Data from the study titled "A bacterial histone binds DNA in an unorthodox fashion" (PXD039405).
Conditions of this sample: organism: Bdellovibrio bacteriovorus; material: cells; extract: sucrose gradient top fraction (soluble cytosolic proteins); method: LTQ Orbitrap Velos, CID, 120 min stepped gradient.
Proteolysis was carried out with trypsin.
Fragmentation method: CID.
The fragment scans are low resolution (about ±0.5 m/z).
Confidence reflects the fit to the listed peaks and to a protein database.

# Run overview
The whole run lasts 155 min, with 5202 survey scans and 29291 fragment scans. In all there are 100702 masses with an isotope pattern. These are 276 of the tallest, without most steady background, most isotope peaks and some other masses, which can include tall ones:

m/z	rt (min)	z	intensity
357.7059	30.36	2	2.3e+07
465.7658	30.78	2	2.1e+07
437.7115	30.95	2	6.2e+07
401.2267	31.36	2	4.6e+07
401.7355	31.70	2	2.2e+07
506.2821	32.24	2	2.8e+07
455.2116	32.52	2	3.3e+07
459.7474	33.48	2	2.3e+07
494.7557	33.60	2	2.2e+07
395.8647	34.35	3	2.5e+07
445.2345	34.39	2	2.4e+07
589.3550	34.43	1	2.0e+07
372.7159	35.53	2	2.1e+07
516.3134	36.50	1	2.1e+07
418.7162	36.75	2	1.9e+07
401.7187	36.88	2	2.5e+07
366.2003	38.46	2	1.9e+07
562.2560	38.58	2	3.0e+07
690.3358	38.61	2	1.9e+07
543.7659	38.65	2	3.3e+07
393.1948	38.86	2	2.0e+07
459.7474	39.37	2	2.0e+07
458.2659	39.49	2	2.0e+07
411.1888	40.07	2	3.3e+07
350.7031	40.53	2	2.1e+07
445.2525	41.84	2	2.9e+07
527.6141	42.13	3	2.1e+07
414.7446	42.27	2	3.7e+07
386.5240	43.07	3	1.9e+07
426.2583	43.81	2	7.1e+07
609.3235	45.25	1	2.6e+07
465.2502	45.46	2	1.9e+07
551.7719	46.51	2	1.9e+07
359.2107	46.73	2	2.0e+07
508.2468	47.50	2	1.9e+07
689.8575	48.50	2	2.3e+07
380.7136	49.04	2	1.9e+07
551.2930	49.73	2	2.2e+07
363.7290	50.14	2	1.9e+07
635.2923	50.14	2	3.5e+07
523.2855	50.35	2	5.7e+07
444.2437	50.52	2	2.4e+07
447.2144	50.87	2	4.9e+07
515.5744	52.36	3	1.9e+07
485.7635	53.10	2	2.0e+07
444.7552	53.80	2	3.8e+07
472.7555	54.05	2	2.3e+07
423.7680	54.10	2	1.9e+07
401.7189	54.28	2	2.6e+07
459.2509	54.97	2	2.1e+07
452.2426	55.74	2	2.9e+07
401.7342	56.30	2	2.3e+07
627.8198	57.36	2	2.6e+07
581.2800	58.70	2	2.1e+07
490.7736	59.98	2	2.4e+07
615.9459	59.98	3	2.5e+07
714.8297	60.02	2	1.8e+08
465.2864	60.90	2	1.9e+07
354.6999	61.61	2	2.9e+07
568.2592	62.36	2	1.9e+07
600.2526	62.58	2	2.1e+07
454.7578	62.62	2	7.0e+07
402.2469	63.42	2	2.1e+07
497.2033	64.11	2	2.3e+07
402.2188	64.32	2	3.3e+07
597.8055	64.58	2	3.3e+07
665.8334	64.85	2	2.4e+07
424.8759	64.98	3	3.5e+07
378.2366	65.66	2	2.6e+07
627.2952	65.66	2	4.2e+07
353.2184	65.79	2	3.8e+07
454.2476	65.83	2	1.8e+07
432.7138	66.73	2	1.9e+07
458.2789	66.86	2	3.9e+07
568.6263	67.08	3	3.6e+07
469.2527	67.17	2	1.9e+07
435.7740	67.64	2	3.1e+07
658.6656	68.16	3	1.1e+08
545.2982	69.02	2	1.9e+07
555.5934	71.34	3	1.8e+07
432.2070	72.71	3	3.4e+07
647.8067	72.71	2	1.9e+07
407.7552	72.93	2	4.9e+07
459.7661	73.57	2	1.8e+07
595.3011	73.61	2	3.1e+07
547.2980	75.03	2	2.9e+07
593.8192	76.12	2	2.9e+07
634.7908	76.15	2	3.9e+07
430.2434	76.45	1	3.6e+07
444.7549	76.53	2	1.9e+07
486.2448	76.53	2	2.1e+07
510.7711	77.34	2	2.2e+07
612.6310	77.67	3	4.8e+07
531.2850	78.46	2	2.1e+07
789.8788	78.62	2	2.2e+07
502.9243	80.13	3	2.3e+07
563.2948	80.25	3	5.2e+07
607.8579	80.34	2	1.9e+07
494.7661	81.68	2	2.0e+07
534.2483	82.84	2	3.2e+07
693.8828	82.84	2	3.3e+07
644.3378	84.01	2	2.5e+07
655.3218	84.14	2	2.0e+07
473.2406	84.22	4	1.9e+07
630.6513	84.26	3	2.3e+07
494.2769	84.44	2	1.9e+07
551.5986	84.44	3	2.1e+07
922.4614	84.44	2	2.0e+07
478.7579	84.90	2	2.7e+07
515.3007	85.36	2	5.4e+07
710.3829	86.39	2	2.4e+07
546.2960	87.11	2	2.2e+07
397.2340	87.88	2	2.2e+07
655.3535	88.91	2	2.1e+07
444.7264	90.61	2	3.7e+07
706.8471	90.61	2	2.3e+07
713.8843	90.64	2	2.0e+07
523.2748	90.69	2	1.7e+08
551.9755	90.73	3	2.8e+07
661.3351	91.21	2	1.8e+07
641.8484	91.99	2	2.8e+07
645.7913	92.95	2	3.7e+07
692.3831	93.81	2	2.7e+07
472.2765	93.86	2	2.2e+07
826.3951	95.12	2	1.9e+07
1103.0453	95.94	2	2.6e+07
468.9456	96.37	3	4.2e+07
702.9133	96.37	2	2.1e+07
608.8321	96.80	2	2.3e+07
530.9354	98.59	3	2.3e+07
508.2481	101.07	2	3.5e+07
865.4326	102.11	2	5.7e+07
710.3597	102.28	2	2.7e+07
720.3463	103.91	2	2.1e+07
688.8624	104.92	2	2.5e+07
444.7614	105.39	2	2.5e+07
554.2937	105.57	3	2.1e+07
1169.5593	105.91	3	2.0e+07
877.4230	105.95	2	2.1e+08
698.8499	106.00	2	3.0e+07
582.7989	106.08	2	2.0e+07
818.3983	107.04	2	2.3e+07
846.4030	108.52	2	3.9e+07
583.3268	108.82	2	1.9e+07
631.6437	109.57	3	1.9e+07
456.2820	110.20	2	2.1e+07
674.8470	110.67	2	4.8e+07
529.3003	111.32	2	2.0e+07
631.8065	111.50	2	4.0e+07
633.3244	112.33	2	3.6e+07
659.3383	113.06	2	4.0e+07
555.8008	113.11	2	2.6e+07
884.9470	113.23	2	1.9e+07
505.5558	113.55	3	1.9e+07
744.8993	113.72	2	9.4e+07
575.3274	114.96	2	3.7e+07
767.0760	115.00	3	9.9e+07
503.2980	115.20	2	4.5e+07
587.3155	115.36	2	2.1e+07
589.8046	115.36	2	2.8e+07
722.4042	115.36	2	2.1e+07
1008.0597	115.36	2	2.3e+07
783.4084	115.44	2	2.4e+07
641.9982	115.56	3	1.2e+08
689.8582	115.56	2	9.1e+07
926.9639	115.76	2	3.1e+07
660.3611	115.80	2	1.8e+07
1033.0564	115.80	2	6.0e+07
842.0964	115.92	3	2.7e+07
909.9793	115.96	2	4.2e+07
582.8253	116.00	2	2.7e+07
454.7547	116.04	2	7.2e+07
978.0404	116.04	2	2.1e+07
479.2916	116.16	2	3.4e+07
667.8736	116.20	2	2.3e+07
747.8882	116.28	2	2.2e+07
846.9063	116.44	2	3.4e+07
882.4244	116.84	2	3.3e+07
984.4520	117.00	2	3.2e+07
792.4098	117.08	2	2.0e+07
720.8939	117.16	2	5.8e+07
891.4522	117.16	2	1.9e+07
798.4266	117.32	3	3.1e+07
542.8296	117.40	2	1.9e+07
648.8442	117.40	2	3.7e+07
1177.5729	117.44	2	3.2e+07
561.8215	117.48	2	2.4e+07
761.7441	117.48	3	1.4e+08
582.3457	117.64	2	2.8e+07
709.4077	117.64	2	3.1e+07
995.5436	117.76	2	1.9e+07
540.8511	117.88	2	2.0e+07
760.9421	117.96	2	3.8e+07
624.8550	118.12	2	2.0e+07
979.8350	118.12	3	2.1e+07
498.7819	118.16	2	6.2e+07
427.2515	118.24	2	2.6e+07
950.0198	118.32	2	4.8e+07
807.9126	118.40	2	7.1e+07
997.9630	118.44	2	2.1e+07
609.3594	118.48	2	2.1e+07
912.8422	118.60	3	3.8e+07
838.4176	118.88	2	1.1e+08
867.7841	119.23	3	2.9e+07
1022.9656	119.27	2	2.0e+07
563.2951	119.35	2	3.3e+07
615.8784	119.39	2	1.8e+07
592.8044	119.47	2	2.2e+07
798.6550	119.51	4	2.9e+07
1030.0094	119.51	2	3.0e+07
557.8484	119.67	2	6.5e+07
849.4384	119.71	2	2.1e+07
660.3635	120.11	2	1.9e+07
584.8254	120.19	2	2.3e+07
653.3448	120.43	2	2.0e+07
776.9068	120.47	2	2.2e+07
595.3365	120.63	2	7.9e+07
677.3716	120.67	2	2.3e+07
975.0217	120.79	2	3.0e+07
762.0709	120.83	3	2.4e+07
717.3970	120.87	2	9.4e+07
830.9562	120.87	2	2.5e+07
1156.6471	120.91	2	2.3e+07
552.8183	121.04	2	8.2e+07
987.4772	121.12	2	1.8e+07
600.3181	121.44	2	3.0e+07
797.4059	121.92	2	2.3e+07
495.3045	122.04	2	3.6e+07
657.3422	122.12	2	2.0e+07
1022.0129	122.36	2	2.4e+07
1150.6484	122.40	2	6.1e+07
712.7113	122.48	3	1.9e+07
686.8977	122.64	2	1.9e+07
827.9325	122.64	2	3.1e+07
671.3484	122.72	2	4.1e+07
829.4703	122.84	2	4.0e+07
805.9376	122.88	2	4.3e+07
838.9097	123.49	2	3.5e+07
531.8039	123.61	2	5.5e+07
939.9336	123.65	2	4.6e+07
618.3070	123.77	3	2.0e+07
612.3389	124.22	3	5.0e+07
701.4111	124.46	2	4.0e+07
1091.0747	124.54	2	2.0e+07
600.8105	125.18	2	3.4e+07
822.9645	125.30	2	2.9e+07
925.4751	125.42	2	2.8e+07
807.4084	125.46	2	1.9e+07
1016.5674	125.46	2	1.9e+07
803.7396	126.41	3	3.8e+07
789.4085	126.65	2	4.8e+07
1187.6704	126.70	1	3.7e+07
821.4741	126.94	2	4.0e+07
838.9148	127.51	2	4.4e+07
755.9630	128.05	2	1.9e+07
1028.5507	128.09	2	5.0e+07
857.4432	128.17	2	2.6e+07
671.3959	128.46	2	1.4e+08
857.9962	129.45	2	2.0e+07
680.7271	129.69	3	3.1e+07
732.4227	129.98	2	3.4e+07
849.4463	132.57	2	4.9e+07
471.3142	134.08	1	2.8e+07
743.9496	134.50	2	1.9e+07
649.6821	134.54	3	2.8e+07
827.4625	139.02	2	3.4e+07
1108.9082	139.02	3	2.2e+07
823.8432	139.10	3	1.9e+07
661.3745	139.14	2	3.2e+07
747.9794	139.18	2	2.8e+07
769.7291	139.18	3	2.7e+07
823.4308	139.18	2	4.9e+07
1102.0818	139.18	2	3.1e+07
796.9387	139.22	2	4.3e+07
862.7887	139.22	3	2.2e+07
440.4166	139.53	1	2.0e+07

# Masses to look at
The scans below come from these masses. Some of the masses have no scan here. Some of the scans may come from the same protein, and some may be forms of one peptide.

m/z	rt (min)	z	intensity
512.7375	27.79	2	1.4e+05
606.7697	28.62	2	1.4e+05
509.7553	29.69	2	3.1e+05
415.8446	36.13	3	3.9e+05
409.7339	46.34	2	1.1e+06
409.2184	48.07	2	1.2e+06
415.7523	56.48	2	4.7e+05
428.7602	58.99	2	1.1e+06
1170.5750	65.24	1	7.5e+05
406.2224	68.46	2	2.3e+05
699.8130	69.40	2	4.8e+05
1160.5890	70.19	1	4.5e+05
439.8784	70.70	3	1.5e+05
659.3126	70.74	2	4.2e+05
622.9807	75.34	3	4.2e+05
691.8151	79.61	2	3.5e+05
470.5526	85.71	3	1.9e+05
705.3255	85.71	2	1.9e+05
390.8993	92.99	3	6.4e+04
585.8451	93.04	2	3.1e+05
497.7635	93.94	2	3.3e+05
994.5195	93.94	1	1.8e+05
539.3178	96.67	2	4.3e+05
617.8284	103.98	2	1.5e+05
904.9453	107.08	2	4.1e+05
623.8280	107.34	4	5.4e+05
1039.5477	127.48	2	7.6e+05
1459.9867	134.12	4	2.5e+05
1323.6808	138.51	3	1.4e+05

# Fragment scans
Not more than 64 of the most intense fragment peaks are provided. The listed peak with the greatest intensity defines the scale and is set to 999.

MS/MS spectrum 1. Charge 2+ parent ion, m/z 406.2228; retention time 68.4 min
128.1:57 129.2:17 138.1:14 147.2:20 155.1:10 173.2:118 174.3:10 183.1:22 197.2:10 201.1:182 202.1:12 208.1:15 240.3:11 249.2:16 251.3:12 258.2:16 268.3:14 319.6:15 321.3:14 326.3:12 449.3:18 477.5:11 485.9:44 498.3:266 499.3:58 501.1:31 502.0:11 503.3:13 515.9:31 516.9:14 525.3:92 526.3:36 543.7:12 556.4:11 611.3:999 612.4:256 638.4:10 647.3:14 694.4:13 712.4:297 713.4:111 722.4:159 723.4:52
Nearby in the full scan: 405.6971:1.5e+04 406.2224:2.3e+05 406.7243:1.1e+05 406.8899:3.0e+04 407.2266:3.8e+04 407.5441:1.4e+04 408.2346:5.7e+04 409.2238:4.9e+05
Peak annotations: y4 (498.3), y5 (611.3), y6 (712.4), b2 (201.1), b2-H2O (183.1), a2 (173.2), y4 iso1 (499.3), y5 iso1 (612.4), y6 iso1 (713.4)
Proposed peptide: VTIYGMK
Confidence: confident

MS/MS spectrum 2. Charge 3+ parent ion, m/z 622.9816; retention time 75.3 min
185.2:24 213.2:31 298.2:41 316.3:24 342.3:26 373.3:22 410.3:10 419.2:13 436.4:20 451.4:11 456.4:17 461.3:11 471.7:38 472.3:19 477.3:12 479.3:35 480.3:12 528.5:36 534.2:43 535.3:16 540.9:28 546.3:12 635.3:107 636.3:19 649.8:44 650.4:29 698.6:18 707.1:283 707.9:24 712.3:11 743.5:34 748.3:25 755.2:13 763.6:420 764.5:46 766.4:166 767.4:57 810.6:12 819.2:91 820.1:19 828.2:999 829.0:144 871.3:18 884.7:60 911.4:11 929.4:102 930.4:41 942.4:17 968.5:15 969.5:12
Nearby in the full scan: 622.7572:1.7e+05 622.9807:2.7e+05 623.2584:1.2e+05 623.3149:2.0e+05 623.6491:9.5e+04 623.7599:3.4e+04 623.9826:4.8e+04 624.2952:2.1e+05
Peak annotations: y6 (743.5), y10++ (528.5), y12++ (649.8), y13++ (707.1), y14++ (763.6), y15++ (828.2), y16++ (884.7), b2 (213.2), b3 (342.3), y3-NH3 (373.3), y15-H2O++ (819.2), a2 (185.2)
Proposed peptide: VLEINNEIAGASHEQSR
Confidence: confident

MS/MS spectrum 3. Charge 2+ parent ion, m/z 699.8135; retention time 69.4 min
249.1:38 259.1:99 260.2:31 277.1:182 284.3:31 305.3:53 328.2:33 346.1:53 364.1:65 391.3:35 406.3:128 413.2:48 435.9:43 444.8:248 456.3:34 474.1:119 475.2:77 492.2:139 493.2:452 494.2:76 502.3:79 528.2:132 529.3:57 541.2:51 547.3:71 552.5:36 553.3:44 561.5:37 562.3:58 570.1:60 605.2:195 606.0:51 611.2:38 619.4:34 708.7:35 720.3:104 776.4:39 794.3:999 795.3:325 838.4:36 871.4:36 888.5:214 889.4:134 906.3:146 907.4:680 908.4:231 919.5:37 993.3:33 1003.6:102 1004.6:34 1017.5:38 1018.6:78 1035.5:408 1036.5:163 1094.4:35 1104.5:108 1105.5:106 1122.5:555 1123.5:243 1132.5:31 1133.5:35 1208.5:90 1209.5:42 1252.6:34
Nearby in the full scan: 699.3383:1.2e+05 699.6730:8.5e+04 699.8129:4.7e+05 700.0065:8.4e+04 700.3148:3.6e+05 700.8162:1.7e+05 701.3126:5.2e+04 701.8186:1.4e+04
Peak annotations: y4 (406.3), y5 (493.2), y7 (794.3), y8 (907.4), y9 (1035.5), y10 (1122.5), b2 (277.1), b3 (364.1), b4 (492.2), b5 (605.2), b6 (720.3), b7 (906.3), b8 (993.3), b9 (1094.4), b11 (1252.6), y9-H2O (1017.5), y10-H2O (1104.5), b2-H2O (259.1), b3-H2O (346.1), b4-H2O (474.1), b7-H2O (888.5), a2 (249.1), y5 iso1 (494.2), b5 iso1 (606.0), y7 iso1 (795.3), y8 iso1 (908.4), y9 iso1 (1036.5), y10 iso1 (1123.5)
Proposed peptide: M[+15.9949]ESQIDWSTSAK
Confidence: confident

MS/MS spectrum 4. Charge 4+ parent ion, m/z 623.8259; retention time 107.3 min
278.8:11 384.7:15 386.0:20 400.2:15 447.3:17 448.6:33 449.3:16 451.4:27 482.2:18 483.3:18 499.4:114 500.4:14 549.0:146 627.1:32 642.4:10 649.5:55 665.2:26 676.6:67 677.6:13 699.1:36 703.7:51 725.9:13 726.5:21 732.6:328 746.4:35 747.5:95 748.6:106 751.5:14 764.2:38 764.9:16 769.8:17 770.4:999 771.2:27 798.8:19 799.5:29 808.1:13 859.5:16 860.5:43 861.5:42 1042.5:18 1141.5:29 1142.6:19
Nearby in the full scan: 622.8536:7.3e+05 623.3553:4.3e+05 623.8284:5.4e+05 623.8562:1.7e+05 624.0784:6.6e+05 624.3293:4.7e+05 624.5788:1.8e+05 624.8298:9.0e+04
Peak annotations: y9++ (499.4), y10++ (549.0), y12++ (627.1), y13++ (676.6), y13+++ (451.4), y18+++ (665.2), y20+++ (732.6), y21+++ (770.4), b10 (1141.5), b12++ (649.5), b13++ (699.1), b14++ (748.6), b10 iso1 (1142.6)
Proposed peptide: ALLSDEHFEVVGVVTQPDRPAGR
Confidence: confident

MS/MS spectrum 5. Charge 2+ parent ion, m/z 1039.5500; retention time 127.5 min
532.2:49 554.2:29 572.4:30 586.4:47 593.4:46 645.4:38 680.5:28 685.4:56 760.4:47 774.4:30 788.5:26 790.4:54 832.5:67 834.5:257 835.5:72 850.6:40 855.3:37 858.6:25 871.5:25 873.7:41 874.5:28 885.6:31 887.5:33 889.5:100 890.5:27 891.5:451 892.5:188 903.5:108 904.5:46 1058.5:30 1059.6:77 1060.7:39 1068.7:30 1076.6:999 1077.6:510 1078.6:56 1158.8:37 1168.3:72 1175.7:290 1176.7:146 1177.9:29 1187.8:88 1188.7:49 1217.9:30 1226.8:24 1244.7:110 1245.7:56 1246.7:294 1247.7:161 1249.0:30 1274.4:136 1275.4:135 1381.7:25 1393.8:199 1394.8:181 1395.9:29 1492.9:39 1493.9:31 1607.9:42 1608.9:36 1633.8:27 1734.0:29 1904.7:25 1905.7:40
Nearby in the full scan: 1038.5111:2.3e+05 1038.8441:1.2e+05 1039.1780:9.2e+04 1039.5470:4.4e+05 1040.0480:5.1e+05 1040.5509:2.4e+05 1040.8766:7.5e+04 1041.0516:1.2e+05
Peak annotations: none
Proposed peptide: unknown

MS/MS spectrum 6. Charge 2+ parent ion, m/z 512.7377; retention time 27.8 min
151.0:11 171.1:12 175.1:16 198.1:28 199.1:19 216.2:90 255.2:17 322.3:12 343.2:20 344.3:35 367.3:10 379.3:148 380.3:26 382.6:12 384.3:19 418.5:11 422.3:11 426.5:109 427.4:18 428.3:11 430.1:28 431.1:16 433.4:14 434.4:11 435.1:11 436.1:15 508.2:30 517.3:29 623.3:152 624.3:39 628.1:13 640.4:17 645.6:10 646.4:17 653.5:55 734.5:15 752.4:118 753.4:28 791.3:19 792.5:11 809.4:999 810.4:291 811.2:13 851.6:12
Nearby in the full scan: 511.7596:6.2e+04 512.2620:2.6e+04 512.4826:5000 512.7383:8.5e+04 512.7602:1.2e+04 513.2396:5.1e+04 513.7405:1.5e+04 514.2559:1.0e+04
Peak annotations: y3 (379.3), y4 (508.2), y5 (623.3), y6 (752.4), y7 (809.4), b2 (216.2), b5 (517.3), b2-H2O (198.1), y3 iso1 (380.3), y5 iso1 (624.3), y6 iso1 (753.4), y7 iso1 (810.4)
Proposed peptide: SKGEDEGFR
Confidence: confident

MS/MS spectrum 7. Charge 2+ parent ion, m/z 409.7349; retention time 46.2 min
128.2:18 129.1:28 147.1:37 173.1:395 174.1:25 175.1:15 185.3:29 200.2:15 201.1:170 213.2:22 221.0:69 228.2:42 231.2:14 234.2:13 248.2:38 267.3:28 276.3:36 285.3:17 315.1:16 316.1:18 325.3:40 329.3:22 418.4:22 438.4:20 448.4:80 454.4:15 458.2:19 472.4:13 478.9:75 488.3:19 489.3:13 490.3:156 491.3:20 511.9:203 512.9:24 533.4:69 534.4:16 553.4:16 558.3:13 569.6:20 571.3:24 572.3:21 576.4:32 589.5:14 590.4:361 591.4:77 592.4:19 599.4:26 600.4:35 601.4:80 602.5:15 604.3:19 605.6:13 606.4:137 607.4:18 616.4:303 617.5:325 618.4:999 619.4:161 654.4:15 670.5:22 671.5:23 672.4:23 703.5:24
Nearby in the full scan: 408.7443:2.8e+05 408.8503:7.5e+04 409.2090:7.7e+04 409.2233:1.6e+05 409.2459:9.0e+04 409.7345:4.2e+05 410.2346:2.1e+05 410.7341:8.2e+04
Peak annotations: y1 (147.1), y2 (248.2), y4 (490.3), y5 (618.4), b2 (201.1), b3 (329.3), b5 (571.3), b6 (672.4), y1-H2O (129.1), y5-H2O (600.4), y5-NH3 (601.4), a2 (173.1), y4 iso1 (491.3), y5-NH3 iso1 (602.5), y5 iso1 (619.4)
Proposed peptide: SLQELTK
Confidence: confident

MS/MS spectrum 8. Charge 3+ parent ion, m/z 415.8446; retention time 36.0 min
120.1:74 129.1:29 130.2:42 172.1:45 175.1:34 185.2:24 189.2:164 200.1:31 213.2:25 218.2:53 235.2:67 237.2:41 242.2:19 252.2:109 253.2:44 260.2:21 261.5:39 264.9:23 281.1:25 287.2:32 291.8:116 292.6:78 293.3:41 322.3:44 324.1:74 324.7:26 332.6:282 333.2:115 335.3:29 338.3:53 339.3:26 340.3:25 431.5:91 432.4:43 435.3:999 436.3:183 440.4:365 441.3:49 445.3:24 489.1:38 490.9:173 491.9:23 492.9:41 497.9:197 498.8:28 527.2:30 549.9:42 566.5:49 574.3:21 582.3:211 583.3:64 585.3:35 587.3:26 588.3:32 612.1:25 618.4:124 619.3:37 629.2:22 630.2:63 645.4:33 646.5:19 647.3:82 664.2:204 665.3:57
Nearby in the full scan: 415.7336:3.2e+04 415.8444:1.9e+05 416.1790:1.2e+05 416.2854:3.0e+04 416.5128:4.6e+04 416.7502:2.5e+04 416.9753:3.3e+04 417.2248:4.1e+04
Peak annotations: y1 (175.1), y2 (338.3), y3 (435.3), y4 (582.3), y4++ (291.8), y6++ (440.4), y7++ (497.9), b2 (252.2), b4 (527.2), b5 (664.2), b5-NH3 (647.3), b5++ or y7+++ (332.6), imm F (120.1), y3 iso1 (436.3), y4 iso1 (583.3), b5 iso1 (665.3)
Proposed peptide: NHDC[+57.0215]HFPYR
Confidence: confident

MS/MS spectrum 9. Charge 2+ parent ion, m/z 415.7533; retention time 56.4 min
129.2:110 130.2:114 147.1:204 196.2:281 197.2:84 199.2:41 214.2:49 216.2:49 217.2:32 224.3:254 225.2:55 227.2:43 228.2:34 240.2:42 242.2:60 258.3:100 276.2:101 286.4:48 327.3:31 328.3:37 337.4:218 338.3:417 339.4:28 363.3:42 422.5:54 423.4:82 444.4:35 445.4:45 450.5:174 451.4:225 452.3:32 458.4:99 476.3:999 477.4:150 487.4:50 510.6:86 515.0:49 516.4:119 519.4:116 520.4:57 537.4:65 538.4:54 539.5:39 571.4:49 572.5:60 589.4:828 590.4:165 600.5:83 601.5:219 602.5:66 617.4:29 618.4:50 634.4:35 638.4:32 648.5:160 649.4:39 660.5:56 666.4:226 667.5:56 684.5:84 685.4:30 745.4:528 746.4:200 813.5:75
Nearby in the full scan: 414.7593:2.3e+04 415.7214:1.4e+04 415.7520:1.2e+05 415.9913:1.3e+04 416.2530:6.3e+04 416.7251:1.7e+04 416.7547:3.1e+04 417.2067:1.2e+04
Peak annotations: y1 (147.1), y2 (276.2), y3 (363.3), y4 (476.3), y5 (589.4), b2 (242.2), b6 (684.5), y1-H2O (129.2), y1-NH3 (130.2), y2-H2O (258.3), y5-H2O (571.4), b2-H2O (224.3), b3-H2O (337.4), b3-NH3 (338.3), b4-H2O (450.5), b4-NH3 (451.4), b5-H2O (537.4), b6-H2O (666.4), a2 (214.2), a3 (327.3), b4-NH3 iso1 (452.3), y4 iso1 (477.4), y5 iso1 (590.4)
Proposed peptide: QLILSEK
Confidence: confident

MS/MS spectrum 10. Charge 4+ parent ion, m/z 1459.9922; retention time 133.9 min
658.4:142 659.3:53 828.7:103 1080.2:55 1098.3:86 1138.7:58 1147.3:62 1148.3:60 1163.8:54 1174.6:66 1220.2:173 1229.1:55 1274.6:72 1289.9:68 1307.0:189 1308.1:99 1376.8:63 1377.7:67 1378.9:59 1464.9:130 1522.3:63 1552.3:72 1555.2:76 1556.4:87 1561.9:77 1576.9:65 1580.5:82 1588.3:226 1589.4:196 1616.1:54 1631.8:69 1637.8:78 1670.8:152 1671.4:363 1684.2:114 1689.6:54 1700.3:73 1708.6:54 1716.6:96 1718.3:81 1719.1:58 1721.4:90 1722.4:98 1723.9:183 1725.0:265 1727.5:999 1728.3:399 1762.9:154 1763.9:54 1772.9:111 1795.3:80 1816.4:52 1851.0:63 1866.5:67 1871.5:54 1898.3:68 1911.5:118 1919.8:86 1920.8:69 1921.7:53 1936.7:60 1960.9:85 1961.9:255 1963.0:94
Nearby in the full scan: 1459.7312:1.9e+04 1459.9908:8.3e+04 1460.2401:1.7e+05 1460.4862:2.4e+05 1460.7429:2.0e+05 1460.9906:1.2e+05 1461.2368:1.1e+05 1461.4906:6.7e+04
Peak annotations: none
Proposed peptide: no reliable match

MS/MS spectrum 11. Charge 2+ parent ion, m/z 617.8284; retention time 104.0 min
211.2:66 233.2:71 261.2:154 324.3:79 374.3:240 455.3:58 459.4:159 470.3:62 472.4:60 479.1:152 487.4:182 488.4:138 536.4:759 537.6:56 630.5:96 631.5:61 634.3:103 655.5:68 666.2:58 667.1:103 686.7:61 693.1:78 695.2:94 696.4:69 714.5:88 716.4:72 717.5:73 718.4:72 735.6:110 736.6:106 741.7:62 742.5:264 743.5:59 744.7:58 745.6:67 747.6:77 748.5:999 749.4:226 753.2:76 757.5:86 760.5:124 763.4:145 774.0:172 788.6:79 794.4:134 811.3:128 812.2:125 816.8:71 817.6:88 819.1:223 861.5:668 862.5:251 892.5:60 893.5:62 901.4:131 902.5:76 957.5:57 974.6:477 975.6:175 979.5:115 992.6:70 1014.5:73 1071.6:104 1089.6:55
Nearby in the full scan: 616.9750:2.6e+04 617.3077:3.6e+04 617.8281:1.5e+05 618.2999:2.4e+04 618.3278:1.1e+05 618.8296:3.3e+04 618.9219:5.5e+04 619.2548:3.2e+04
Peak annotations: y4 (488.4), y6 (748.5), y7 (861.5), y9++ (536.4), b4 (487.4), a2 (233.2), a4 (459.4), b2 or y2 (261.2), y3 or b3 (374.3), y8 or b8 (974.6), y9 or b9-NH3 (1071.6), y6 iso1 (749.4), y7 iso1 (862.5)
Proposed peptide: YPLIMENLNK
Confidence: confident

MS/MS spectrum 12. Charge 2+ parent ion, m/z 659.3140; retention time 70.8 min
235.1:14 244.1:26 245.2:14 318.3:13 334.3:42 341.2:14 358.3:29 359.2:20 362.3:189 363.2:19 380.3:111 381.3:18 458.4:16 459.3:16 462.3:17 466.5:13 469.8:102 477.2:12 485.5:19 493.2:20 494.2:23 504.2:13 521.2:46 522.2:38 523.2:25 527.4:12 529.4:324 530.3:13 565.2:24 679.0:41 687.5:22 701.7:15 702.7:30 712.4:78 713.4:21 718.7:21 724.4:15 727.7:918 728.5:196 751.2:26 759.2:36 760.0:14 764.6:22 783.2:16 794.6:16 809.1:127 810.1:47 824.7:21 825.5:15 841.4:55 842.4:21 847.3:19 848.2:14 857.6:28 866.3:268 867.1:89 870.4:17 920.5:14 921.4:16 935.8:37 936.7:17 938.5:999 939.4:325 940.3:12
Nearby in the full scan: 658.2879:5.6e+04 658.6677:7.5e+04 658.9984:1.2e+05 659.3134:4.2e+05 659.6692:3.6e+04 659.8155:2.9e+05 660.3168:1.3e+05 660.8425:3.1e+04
Peak annotations: y5 (712.4), y6 (841.4), y7 (938.5), y7++ (469.8), b3 (380.3), y8-H2O++ (529.4), b3-H2O (362.3), b3-H2O iso1 (363.2), b3 iso1 (381.3), y5 iso1 (713.4), y6 iso1 (842.4), y7 iso1 (939.4)
Proposed peptide: ELHPEYSWTR
Confidence: confident

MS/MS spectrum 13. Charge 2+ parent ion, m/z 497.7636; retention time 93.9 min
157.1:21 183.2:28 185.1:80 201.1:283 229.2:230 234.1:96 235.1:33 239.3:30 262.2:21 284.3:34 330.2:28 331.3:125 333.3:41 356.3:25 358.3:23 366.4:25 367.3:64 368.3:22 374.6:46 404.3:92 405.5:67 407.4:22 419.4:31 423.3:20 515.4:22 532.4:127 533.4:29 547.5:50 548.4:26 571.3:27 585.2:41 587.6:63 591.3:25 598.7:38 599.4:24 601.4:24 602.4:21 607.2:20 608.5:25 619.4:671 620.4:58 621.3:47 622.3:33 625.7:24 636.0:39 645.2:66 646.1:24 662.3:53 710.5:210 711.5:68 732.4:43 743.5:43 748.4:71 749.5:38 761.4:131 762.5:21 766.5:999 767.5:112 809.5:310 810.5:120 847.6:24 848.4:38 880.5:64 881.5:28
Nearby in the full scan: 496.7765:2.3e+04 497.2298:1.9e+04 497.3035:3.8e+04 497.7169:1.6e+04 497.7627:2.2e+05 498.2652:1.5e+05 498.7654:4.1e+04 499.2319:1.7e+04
Peak annotations: y2 (234.1), y3 (333.3), y4 (404.3), y5 (532.4), y6 (619.4), y7 (766.5), b2 (229.2), b5 (591.3), b6 (662.3), b7 (761.4), b8 (848.4), y5-NH3 (515.4), y6-H2O (601.4), y7-H2O (748.4), b3-H2O (358.3), b7-H2O (743.5), a2 (201.1), y5 iso1 (533.4), y6 iso1 (620.4), b7 iso1 (762.5), y7 iso1 (767.5)
Proposed peptide: DLFSQAVSK
Confidence: confident

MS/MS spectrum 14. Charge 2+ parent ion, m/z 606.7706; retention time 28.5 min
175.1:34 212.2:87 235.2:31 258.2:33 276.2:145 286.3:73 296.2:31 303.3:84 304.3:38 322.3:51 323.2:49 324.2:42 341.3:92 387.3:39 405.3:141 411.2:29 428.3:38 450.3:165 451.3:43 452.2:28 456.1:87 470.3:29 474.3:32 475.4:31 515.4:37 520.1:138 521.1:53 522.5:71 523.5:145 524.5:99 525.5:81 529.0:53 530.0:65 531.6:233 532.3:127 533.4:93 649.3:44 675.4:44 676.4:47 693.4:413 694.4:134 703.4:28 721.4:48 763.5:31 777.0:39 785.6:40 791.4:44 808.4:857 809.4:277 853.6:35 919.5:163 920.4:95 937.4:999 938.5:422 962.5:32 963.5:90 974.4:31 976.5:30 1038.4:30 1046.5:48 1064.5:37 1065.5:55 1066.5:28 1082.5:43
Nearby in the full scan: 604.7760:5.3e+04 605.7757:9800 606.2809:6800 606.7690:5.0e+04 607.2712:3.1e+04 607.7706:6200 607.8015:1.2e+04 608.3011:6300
Peak annotations: y1 (175.1), y2 (303.3), y3 (450.3), y5 (693.4), y6 (808.4), y7 (937.4), y8 (1065.5), b2 (276.2), b3 (405.3), b5 (649.3), b6 (763.5), b8 (1038.4), y5-H2O (675.4), y5-NH3 (676.4), y6-NH3 (791.4), y7-H2O (919.5), b2-H2O (258.2), b3-H2O (387.3), y3 iso1 (451.3), y5 iso1 (694.4), y6 iso1 (809.4), y7 iso1 (938.5), y8 iso1 (1066.5)
Proposed peptide: M[+15.9949]KEDENFQR
Confidence: confident

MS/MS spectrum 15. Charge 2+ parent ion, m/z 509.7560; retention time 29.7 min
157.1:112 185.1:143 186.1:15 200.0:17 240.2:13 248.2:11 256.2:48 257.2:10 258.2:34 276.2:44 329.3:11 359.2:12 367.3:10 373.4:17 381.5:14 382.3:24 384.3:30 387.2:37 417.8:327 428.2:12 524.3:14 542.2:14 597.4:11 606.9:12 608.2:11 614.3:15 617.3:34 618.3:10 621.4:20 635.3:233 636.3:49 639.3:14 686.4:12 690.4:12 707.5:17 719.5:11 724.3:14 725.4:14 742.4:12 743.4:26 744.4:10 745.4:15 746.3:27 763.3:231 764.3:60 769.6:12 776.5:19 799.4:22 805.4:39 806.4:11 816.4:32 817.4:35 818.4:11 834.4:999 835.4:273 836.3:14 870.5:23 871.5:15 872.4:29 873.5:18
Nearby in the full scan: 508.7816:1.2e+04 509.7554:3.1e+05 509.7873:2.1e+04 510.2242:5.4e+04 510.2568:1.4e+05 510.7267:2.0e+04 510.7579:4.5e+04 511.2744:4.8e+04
Peak annotations: y2 (276.2), y5 (635.3), y6 (763.3), y6++ (382.3), y7 (834.4), y7++ (417.8), b2 (185.1), b3 (256.2), b4 (384.3), b7 (743.4), b8 (872.4), y2-H2O (258.2), y3-H2O (387.2), y5-H2O (617.3), y6-NH3 (746.3), y7-H2O (816.4), y7-NH3 (817.4), a2 (157.1), y5 iso1 (636.3), b7 iso1 (744.4), y6 iso1 (764.3), y7-NH3 iso1 (818.4), y7 iso1 (835.4), b8 iso1 (873.5)
Proposed peptide: AIAQETEEK
Confidence: confident

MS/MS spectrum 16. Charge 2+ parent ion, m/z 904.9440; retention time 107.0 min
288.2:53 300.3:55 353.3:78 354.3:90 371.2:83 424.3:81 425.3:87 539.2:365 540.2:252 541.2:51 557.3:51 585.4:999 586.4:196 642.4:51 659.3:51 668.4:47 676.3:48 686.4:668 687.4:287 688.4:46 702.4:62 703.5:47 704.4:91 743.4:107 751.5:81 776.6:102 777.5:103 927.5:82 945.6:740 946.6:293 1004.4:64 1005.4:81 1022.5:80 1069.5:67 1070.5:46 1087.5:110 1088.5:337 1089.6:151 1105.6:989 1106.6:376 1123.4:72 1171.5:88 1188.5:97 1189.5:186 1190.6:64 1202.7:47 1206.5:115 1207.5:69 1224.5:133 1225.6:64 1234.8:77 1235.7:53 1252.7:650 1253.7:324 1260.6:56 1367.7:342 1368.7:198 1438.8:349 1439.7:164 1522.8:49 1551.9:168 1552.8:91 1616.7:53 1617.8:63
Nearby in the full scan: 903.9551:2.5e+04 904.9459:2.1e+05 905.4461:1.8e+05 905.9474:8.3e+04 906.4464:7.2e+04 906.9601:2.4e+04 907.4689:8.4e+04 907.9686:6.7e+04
Peak annotations: y2 (288.2), y5 (585.4), y6 (686.4), y9 (945.6), y10 (1105.6), y11 (1252.7), y12 (1367.7), y13 (1438.8), y14 (1551.9), y14++ (776.6), b3 (371.2), b5 (557.3), b6 (704.4), b9 (1022.5), b10 (1123.4), b11 (1224.5), y6-H2O (668.4), y9-H2O (927.5), y10-H2O (1087.5), y10-NH3 (1088.5), y11-H2O (1234.8), b3-H2O (353.3), b3-NH3 (354.3), b4-H2O (424.3), b4-NH3 (425.3), b5-H2O (539.2), b9-H2O (1004.4), b9-NH3 (1005.4), b11-H2O (1206.5), b15-H2O (1616.7), b15-NH3 (1617.8), a6 (676.3), y5 iso1 (586.4), y9 iso1 (946.6), y10-NH3 iso1 (1089.6), y10 iso1 (1106.6), b11 iso1 (1225.6), y11 iso1 (1253.7), y12 iso1 (1368.7), y13 iso1 (1439.7), y14 iso1 (1552.8)
Proposed peptide: QEIADFC[+57.0215]GTTTPTVIR
Confidence: confident

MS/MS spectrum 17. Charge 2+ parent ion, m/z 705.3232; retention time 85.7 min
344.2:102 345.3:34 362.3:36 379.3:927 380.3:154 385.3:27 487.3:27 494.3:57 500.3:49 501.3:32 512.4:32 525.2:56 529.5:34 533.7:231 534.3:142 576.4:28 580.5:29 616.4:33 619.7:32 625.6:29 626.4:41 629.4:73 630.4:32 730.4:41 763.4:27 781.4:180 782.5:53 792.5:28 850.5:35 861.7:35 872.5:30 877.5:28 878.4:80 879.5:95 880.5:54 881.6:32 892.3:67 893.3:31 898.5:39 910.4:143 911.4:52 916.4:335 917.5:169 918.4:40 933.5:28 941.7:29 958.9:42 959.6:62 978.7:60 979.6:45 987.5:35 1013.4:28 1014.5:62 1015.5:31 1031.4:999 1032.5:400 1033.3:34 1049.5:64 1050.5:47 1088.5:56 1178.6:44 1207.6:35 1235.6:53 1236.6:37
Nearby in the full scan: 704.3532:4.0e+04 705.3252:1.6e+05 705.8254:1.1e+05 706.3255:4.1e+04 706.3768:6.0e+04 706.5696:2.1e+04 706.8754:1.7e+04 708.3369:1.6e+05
Peak annotations: y3 (379.3), y4 (494.3), y6 (781.4), y7 (910.4), y8++ (533.7), b3 (344.2), b4 (500.3), b5 (629.4), b6 (730.4), b7 (916.4), b8 (1031.4), b9 (1088.5), b10 (1235.6), y3-NH3 (362.3), y6-H2O (763.4), y8-NH3 (1049.5), y9-NH3 (1178.6), b7-H2O (898.5), b8-H2O (1013.4), b8-NH3 (1014.5), a10 (1207.6), y3 iso1 (380.3), b5 iso1 (630.4), y6 iso1 (782.5), y7 iso1 (911.4), b7 iso1 (917.5), b8-NH3 iso1 (1015.5), b8 iso1 (1032.5), y8-NH3 iso1 (1050.5), b10 iso1 (1236.6)
Proposed peptide: DVERETWDGFR
Confidence: confident

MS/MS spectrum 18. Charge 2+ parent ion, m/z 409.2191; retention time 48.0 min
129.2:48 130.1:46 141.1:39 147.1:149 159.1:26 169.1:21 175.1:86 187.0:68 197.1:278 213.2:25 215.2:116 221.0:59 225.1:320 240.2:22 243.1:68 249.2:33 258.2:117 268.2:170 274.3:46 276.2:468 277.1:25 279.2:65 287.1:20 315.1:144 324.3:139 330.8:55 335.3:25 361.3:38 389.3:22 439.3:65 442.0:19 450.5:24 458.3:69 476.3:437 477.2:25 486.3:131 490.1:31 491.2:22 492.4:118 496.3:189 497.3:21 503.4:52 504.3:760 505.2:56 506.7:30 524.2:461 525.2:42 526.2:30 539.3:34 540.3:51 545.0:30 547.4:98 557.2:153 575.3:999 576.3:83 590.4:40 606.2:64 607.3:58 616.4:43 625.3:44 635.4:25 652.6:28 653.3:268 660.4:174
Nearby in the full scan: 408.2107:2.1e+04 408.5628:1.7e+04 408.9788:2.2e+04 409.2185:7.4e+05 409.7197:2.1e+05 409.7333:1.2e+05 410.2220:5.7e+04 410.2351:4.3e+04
Peak annotations: y1 (147.1), y2 (276.2), y3 (389.3), y4 (504.3), y5 (575.3), b2 (243.1), y2-H2O (258.2), y4-H2O (486.3), y5-H2O (557.2), b2-H2O (225.1), b5-H2O (524.2), b6-H2O (653.3), a2 (215.2), y4 iso1 (505.2), b5-H2O iso1 (525.2), y5 iso1 (576.3)
Proposed peptide: EIADIEK
Confidence: leaning
Next best: EIADLEK, doubtful
Leucine and isoleucine cannot be told apart here.

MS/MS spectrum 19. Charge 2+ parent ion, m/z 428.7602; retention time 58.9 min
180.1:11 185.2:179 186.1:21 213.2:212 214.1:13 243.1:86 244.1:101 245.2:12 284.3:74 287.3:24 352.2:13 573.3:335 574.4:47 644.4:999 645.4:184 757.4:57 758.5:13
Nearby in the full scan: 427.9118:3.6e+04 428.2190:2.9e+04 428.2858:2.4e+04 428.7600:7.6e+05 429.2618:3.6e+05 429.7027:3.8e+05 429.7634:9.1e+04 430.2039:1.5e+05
Peak annotations: y5 (573.3), y5++ (287.3), y6 (644.4), y7 (757.4), b2 (213.2), b3 (284.3), y2-NH3 (243.1), a2 (185.2), y5 iso1 (574.4), y6 iso1 (645.4), y7 iso1 (758.5)
Proposed peptide: VLAPESLK
Confidence: fairly confident

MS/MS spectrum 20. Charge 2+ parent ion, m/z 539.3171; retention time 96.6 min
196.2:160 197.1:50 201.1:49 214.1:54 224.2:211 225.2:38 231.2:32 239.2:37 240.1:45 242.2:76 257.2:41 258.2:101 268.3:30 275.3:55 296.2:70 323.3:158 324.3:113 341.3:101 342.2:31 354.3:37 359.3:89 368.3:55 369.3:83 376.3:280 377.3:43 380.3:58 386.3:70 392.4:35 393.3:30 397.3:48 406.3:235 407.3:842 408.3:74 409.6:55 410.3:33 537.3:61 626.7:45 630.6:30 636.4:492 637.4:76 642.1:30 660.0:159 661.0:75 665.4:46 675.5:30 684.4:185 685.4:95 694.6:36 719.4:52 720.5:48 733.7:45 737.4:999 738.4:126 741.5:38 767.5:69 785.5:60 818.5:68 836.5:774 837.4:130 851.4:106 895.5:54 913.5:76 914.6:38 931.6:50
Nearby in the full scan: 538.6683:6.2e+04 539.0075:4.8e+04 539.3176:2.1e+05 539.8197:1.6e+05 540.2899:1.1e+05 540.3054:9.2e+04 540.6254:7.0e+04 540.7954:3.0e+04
Peak annotations: y2 (275.3), y3 (376.3), y5 (636.4), y6 (737.4), y6++ (369.3), y7 (836.5), b2 (242.2), b3 (341.3), y2-H2O (257.2), y2-NH3 (258.2), y3-NH3 (359.3), y6-H2O (719.4), y7-H2O (818.5), b2-H2O (224.2), b3-H2O (323.3), b5-H2O (537.3), b6-H2O (684.4), b7-H2O (785.5), b8-H2O (913.5), a2 (214.1), y3 iso1 (377.3), y5 iso1 (637.4), y6 iso1 (738.4), y7 iso1 (837.4)
Proposed peptide: QLVTIFTQK
Confidence: confident

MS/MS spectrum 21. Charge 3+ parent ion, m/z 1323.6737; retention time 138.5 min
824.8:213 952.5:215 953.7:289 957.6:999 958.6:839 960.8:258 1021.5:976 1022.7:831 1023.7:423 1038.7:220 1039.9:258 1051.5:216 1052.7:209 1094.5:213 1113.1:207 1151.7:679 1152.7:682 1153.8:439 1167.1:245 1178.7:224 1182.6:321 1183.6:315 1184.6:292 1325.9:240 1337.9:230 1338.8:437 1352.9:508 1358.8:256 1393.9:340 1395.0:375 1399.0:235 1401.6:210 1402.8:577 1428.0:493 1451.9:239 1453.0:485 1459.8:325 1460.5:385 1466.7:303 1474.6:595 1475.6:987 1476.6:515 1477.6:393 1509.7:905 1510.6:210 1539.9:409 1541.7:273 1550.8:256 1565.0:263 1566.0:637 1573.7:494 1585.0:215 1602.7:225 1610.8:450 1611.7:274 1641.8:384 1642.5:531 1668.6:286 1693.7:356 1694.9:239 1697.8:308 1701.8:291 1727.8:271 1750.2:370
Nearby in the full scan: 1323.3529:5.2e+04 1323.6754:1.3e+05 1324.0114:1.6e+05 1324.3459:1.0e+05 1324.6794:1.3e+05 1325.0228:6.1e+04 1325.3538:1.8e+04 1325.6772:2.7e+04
Peak annotations: none
Proposed peptide: unknown

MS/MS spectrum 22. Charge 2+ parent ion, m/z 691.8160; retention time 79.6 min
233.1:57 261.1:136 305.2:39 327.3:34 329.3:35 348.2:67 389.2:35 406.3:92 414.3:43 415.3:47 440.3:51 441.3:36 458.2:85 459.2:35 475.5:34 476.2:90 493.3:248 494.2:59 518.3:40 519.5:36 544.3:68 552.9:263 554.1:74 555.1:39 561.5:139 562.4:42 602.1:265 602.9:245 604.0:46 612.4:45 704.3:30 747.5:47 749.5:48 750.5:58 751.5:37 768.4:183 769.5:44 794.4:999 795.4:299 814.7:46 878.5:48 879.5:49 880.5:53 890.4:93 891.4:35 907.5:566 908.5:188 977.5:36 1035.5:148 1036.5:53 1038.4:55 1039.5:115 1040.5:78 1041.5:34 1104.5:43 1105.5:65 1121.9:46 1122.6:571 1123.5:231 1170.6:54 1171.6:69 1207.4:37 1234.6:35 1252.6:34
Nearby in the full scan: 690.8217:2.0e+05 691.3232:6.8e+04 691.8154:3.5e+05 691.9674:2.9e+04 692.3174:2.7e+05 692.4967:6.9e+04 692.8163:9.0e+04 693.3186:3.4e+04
Compared with scan 3, the neutral mass is about 15.99 Da lighter. Recurring here: scan 3's y4, y5, y7, y8, y9 and y10. Moved by the same mass: that scan's b2 to 261.1, b3 to 348.2, b4 to 476.2, b6 to 704.3, b7 to 890.4.
Peak annotations: y3 (305.2), y4 (406.3), y5 (493.3), y7 (794.4), y8 (907.5), y9 (1035.5), y9++ (518.3), y10 (1122.6), b2 (261.1), b3 (348.2), b4 (476.2), b6 (704.3), b7 (890.4), b8 (977.5), y10-H2O (1104.5), y10-NH3 (1105.5), y10-H2O++ (552.9), y11-NH3 (1234.6), b4-H2O (458.2), a2 (233.1), y5 iso1 (494.2), y7 iso1 (795.4), b7 iso1 (891.4), y8 iso1 (908.5), y9 iso1 (1036.5), y10 iso1 (1123.5)
Proposed peptide: MESQIDWSTSAK
Confidence: confident

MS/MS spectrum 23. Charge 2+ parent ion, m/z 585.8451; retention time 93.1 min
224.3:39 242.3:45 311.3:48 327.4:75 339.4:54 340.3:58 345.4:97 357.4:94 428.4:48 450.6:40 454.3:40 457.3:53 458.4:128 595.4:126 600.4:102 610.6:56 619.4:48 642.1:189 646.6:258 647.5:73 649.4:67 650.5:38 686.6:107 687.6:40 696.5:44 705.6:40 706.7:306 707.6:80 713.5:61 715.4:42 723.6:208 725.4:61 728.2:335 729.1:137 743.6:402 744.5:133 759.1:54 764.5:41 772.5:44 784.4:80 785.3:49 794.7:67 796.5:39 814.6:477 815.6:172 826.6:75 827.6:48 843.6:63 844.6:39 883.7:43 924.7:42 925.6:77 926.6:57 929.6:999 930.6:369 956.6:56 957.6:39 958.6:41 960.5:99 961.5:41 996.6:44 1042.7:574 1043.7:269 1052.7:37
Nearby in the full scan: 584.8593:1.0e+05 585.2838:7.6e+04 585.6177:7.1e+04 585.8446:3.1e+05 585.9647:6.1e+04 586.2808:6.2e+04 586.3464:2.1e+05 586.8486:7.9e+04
Peak annotations: y3 (345.4), y4 (458.4), y6 (686.6), y7 (743.6), y8 (814.6), y9 (929.6), y10 (1042.7), b2 (242.3), b3 (357.4), b4 (428.4), b6 (600.4), b7 (713.5), b8 (826.6), b9 (883.7), b10 (996.6), y3-H2O (327.4), y7-H2O (725.4), y8-H2O (796.5), b2-H2O (224.3), b3-H2O (339.4), b3-NH3 (340.3), b7-NH3 (696.5), y6 iso1 (687.6), y7 iso1 (744.5), y8 iso1 (815.6), b8 iso1 (827.6), y9 iso1 (930.6), y10 iso1 (1043.7)
Proposed peptide: KLDAGDIIGIR
Confidence: confident

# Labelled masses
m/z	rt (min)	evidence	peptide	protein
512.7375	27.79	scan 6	SKGEDEGFR	thiB
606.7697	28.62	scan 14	M[+15.9949]KEDENFQR	General secretory pathway protein K (Q6MMN9)
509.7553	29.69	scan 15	AIAQETEEK	tsr
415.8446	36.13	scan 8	NHDC[+57.0215]HFPYR	pepP
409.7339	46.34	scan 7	SLQELTK	General secretory pathway protein K (Q6MMN9)
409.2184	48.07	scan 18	EIADIEK (I or L uncertain)	pepP
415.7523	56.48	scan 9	QLILSEK	Crp/Fnr family transcriptional regulator (Q6MNF7)
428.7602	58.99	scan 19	VLAPESLK	fmt
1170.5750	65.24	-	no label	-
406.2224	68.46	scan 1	VTIYGMK	General secretory pathway protein K (Q6MMN9)
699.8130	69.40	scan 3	M[+15.9949]ESQIDWSTSAK	fmt
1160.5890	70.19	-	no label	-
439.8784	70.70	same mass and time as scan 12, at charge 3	ELHPEYSWTR	Crp/Fnr family transcriptional regulator (Q6MNF7)
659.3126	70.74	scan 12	ELHPEYSWTR	Crp/Fnr family transcriptional regulator (Q6MNF7)
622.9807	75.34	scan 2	VLEINNEIAGASHEQSR	tsr
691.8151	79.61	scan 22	MESQIDWSTSAK	fmt
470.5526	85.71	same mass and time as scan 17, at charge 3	DVERETWDGFR	pepP
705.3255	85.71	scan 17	DVERETWDGFR	pepP
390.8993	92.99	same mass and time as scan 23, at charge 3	KLDAGDIIGIR	fmt
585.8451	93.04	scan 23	KLDAGDIIGIR	fmt
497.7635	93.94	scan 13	DLFSQAVSK	Crp/Fnr family transcriptional regulator (Q6MNF7)
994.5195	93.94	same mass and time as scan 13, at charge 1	DLFSQAVSK	Crp/Fnr family transcriptional regulator (Q6MNF7)
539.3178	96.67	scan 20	QLVTIFTQK	General secretory pathway protein K (Q6MMN9)
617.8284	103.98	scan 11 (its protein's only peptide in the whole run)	YPLIMENLNK	Uncharacterized protein (Q6MHV2) (rests on one peptide)
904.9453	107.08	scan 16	QEIADFC[+57.0215]GTTTPTVIR	Crp/Fnr family transcriptional regulator (Q6MNF7)
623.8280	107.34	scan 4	ALLSDEHFEVVGVVTQPDRPAGR	fmt
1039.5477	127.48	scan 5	no label	-
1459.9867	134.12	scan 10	no label	-
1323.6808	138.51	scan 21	no label	-

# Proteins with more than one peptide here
- Scans 1, 7, 14 and 20: 4 peptides of General secretory pathway protein K (Bd1587, Q6MMN9). These scans cover residues 133-139, 141-158 and 234-240 of its 411 residues.
- Scans 2 and 15: 2 peptides of Chemotaxis protein (tsr, Q6MR38). These scans cover residues 83-91 and 402-418 of its 471 residues.
- Scans 3, 4, 19, 22 and 23: 4 peptides of Methionyl-tRNA formyltransferase (fmt, Q6MJL7). These scans cover residues 21-43, 63-70, 146-156 and 212-223 of its 318 residues.
- Scans 8, 17 and 18: 3 peptides of Xaa-Pro aminopeptidase (pepP, Q6MR92). These scans cover residues 39-47, 83-93 and 429-435 of its 440 residues.
- Scans 9, 12, 13 and 16: 4 peptides of Crp/Fnr family transcriptional regulator (Bd1300, Q6MNF7). These scans cover residues 5-13, 122-128 and 143-168 of its 198 residues.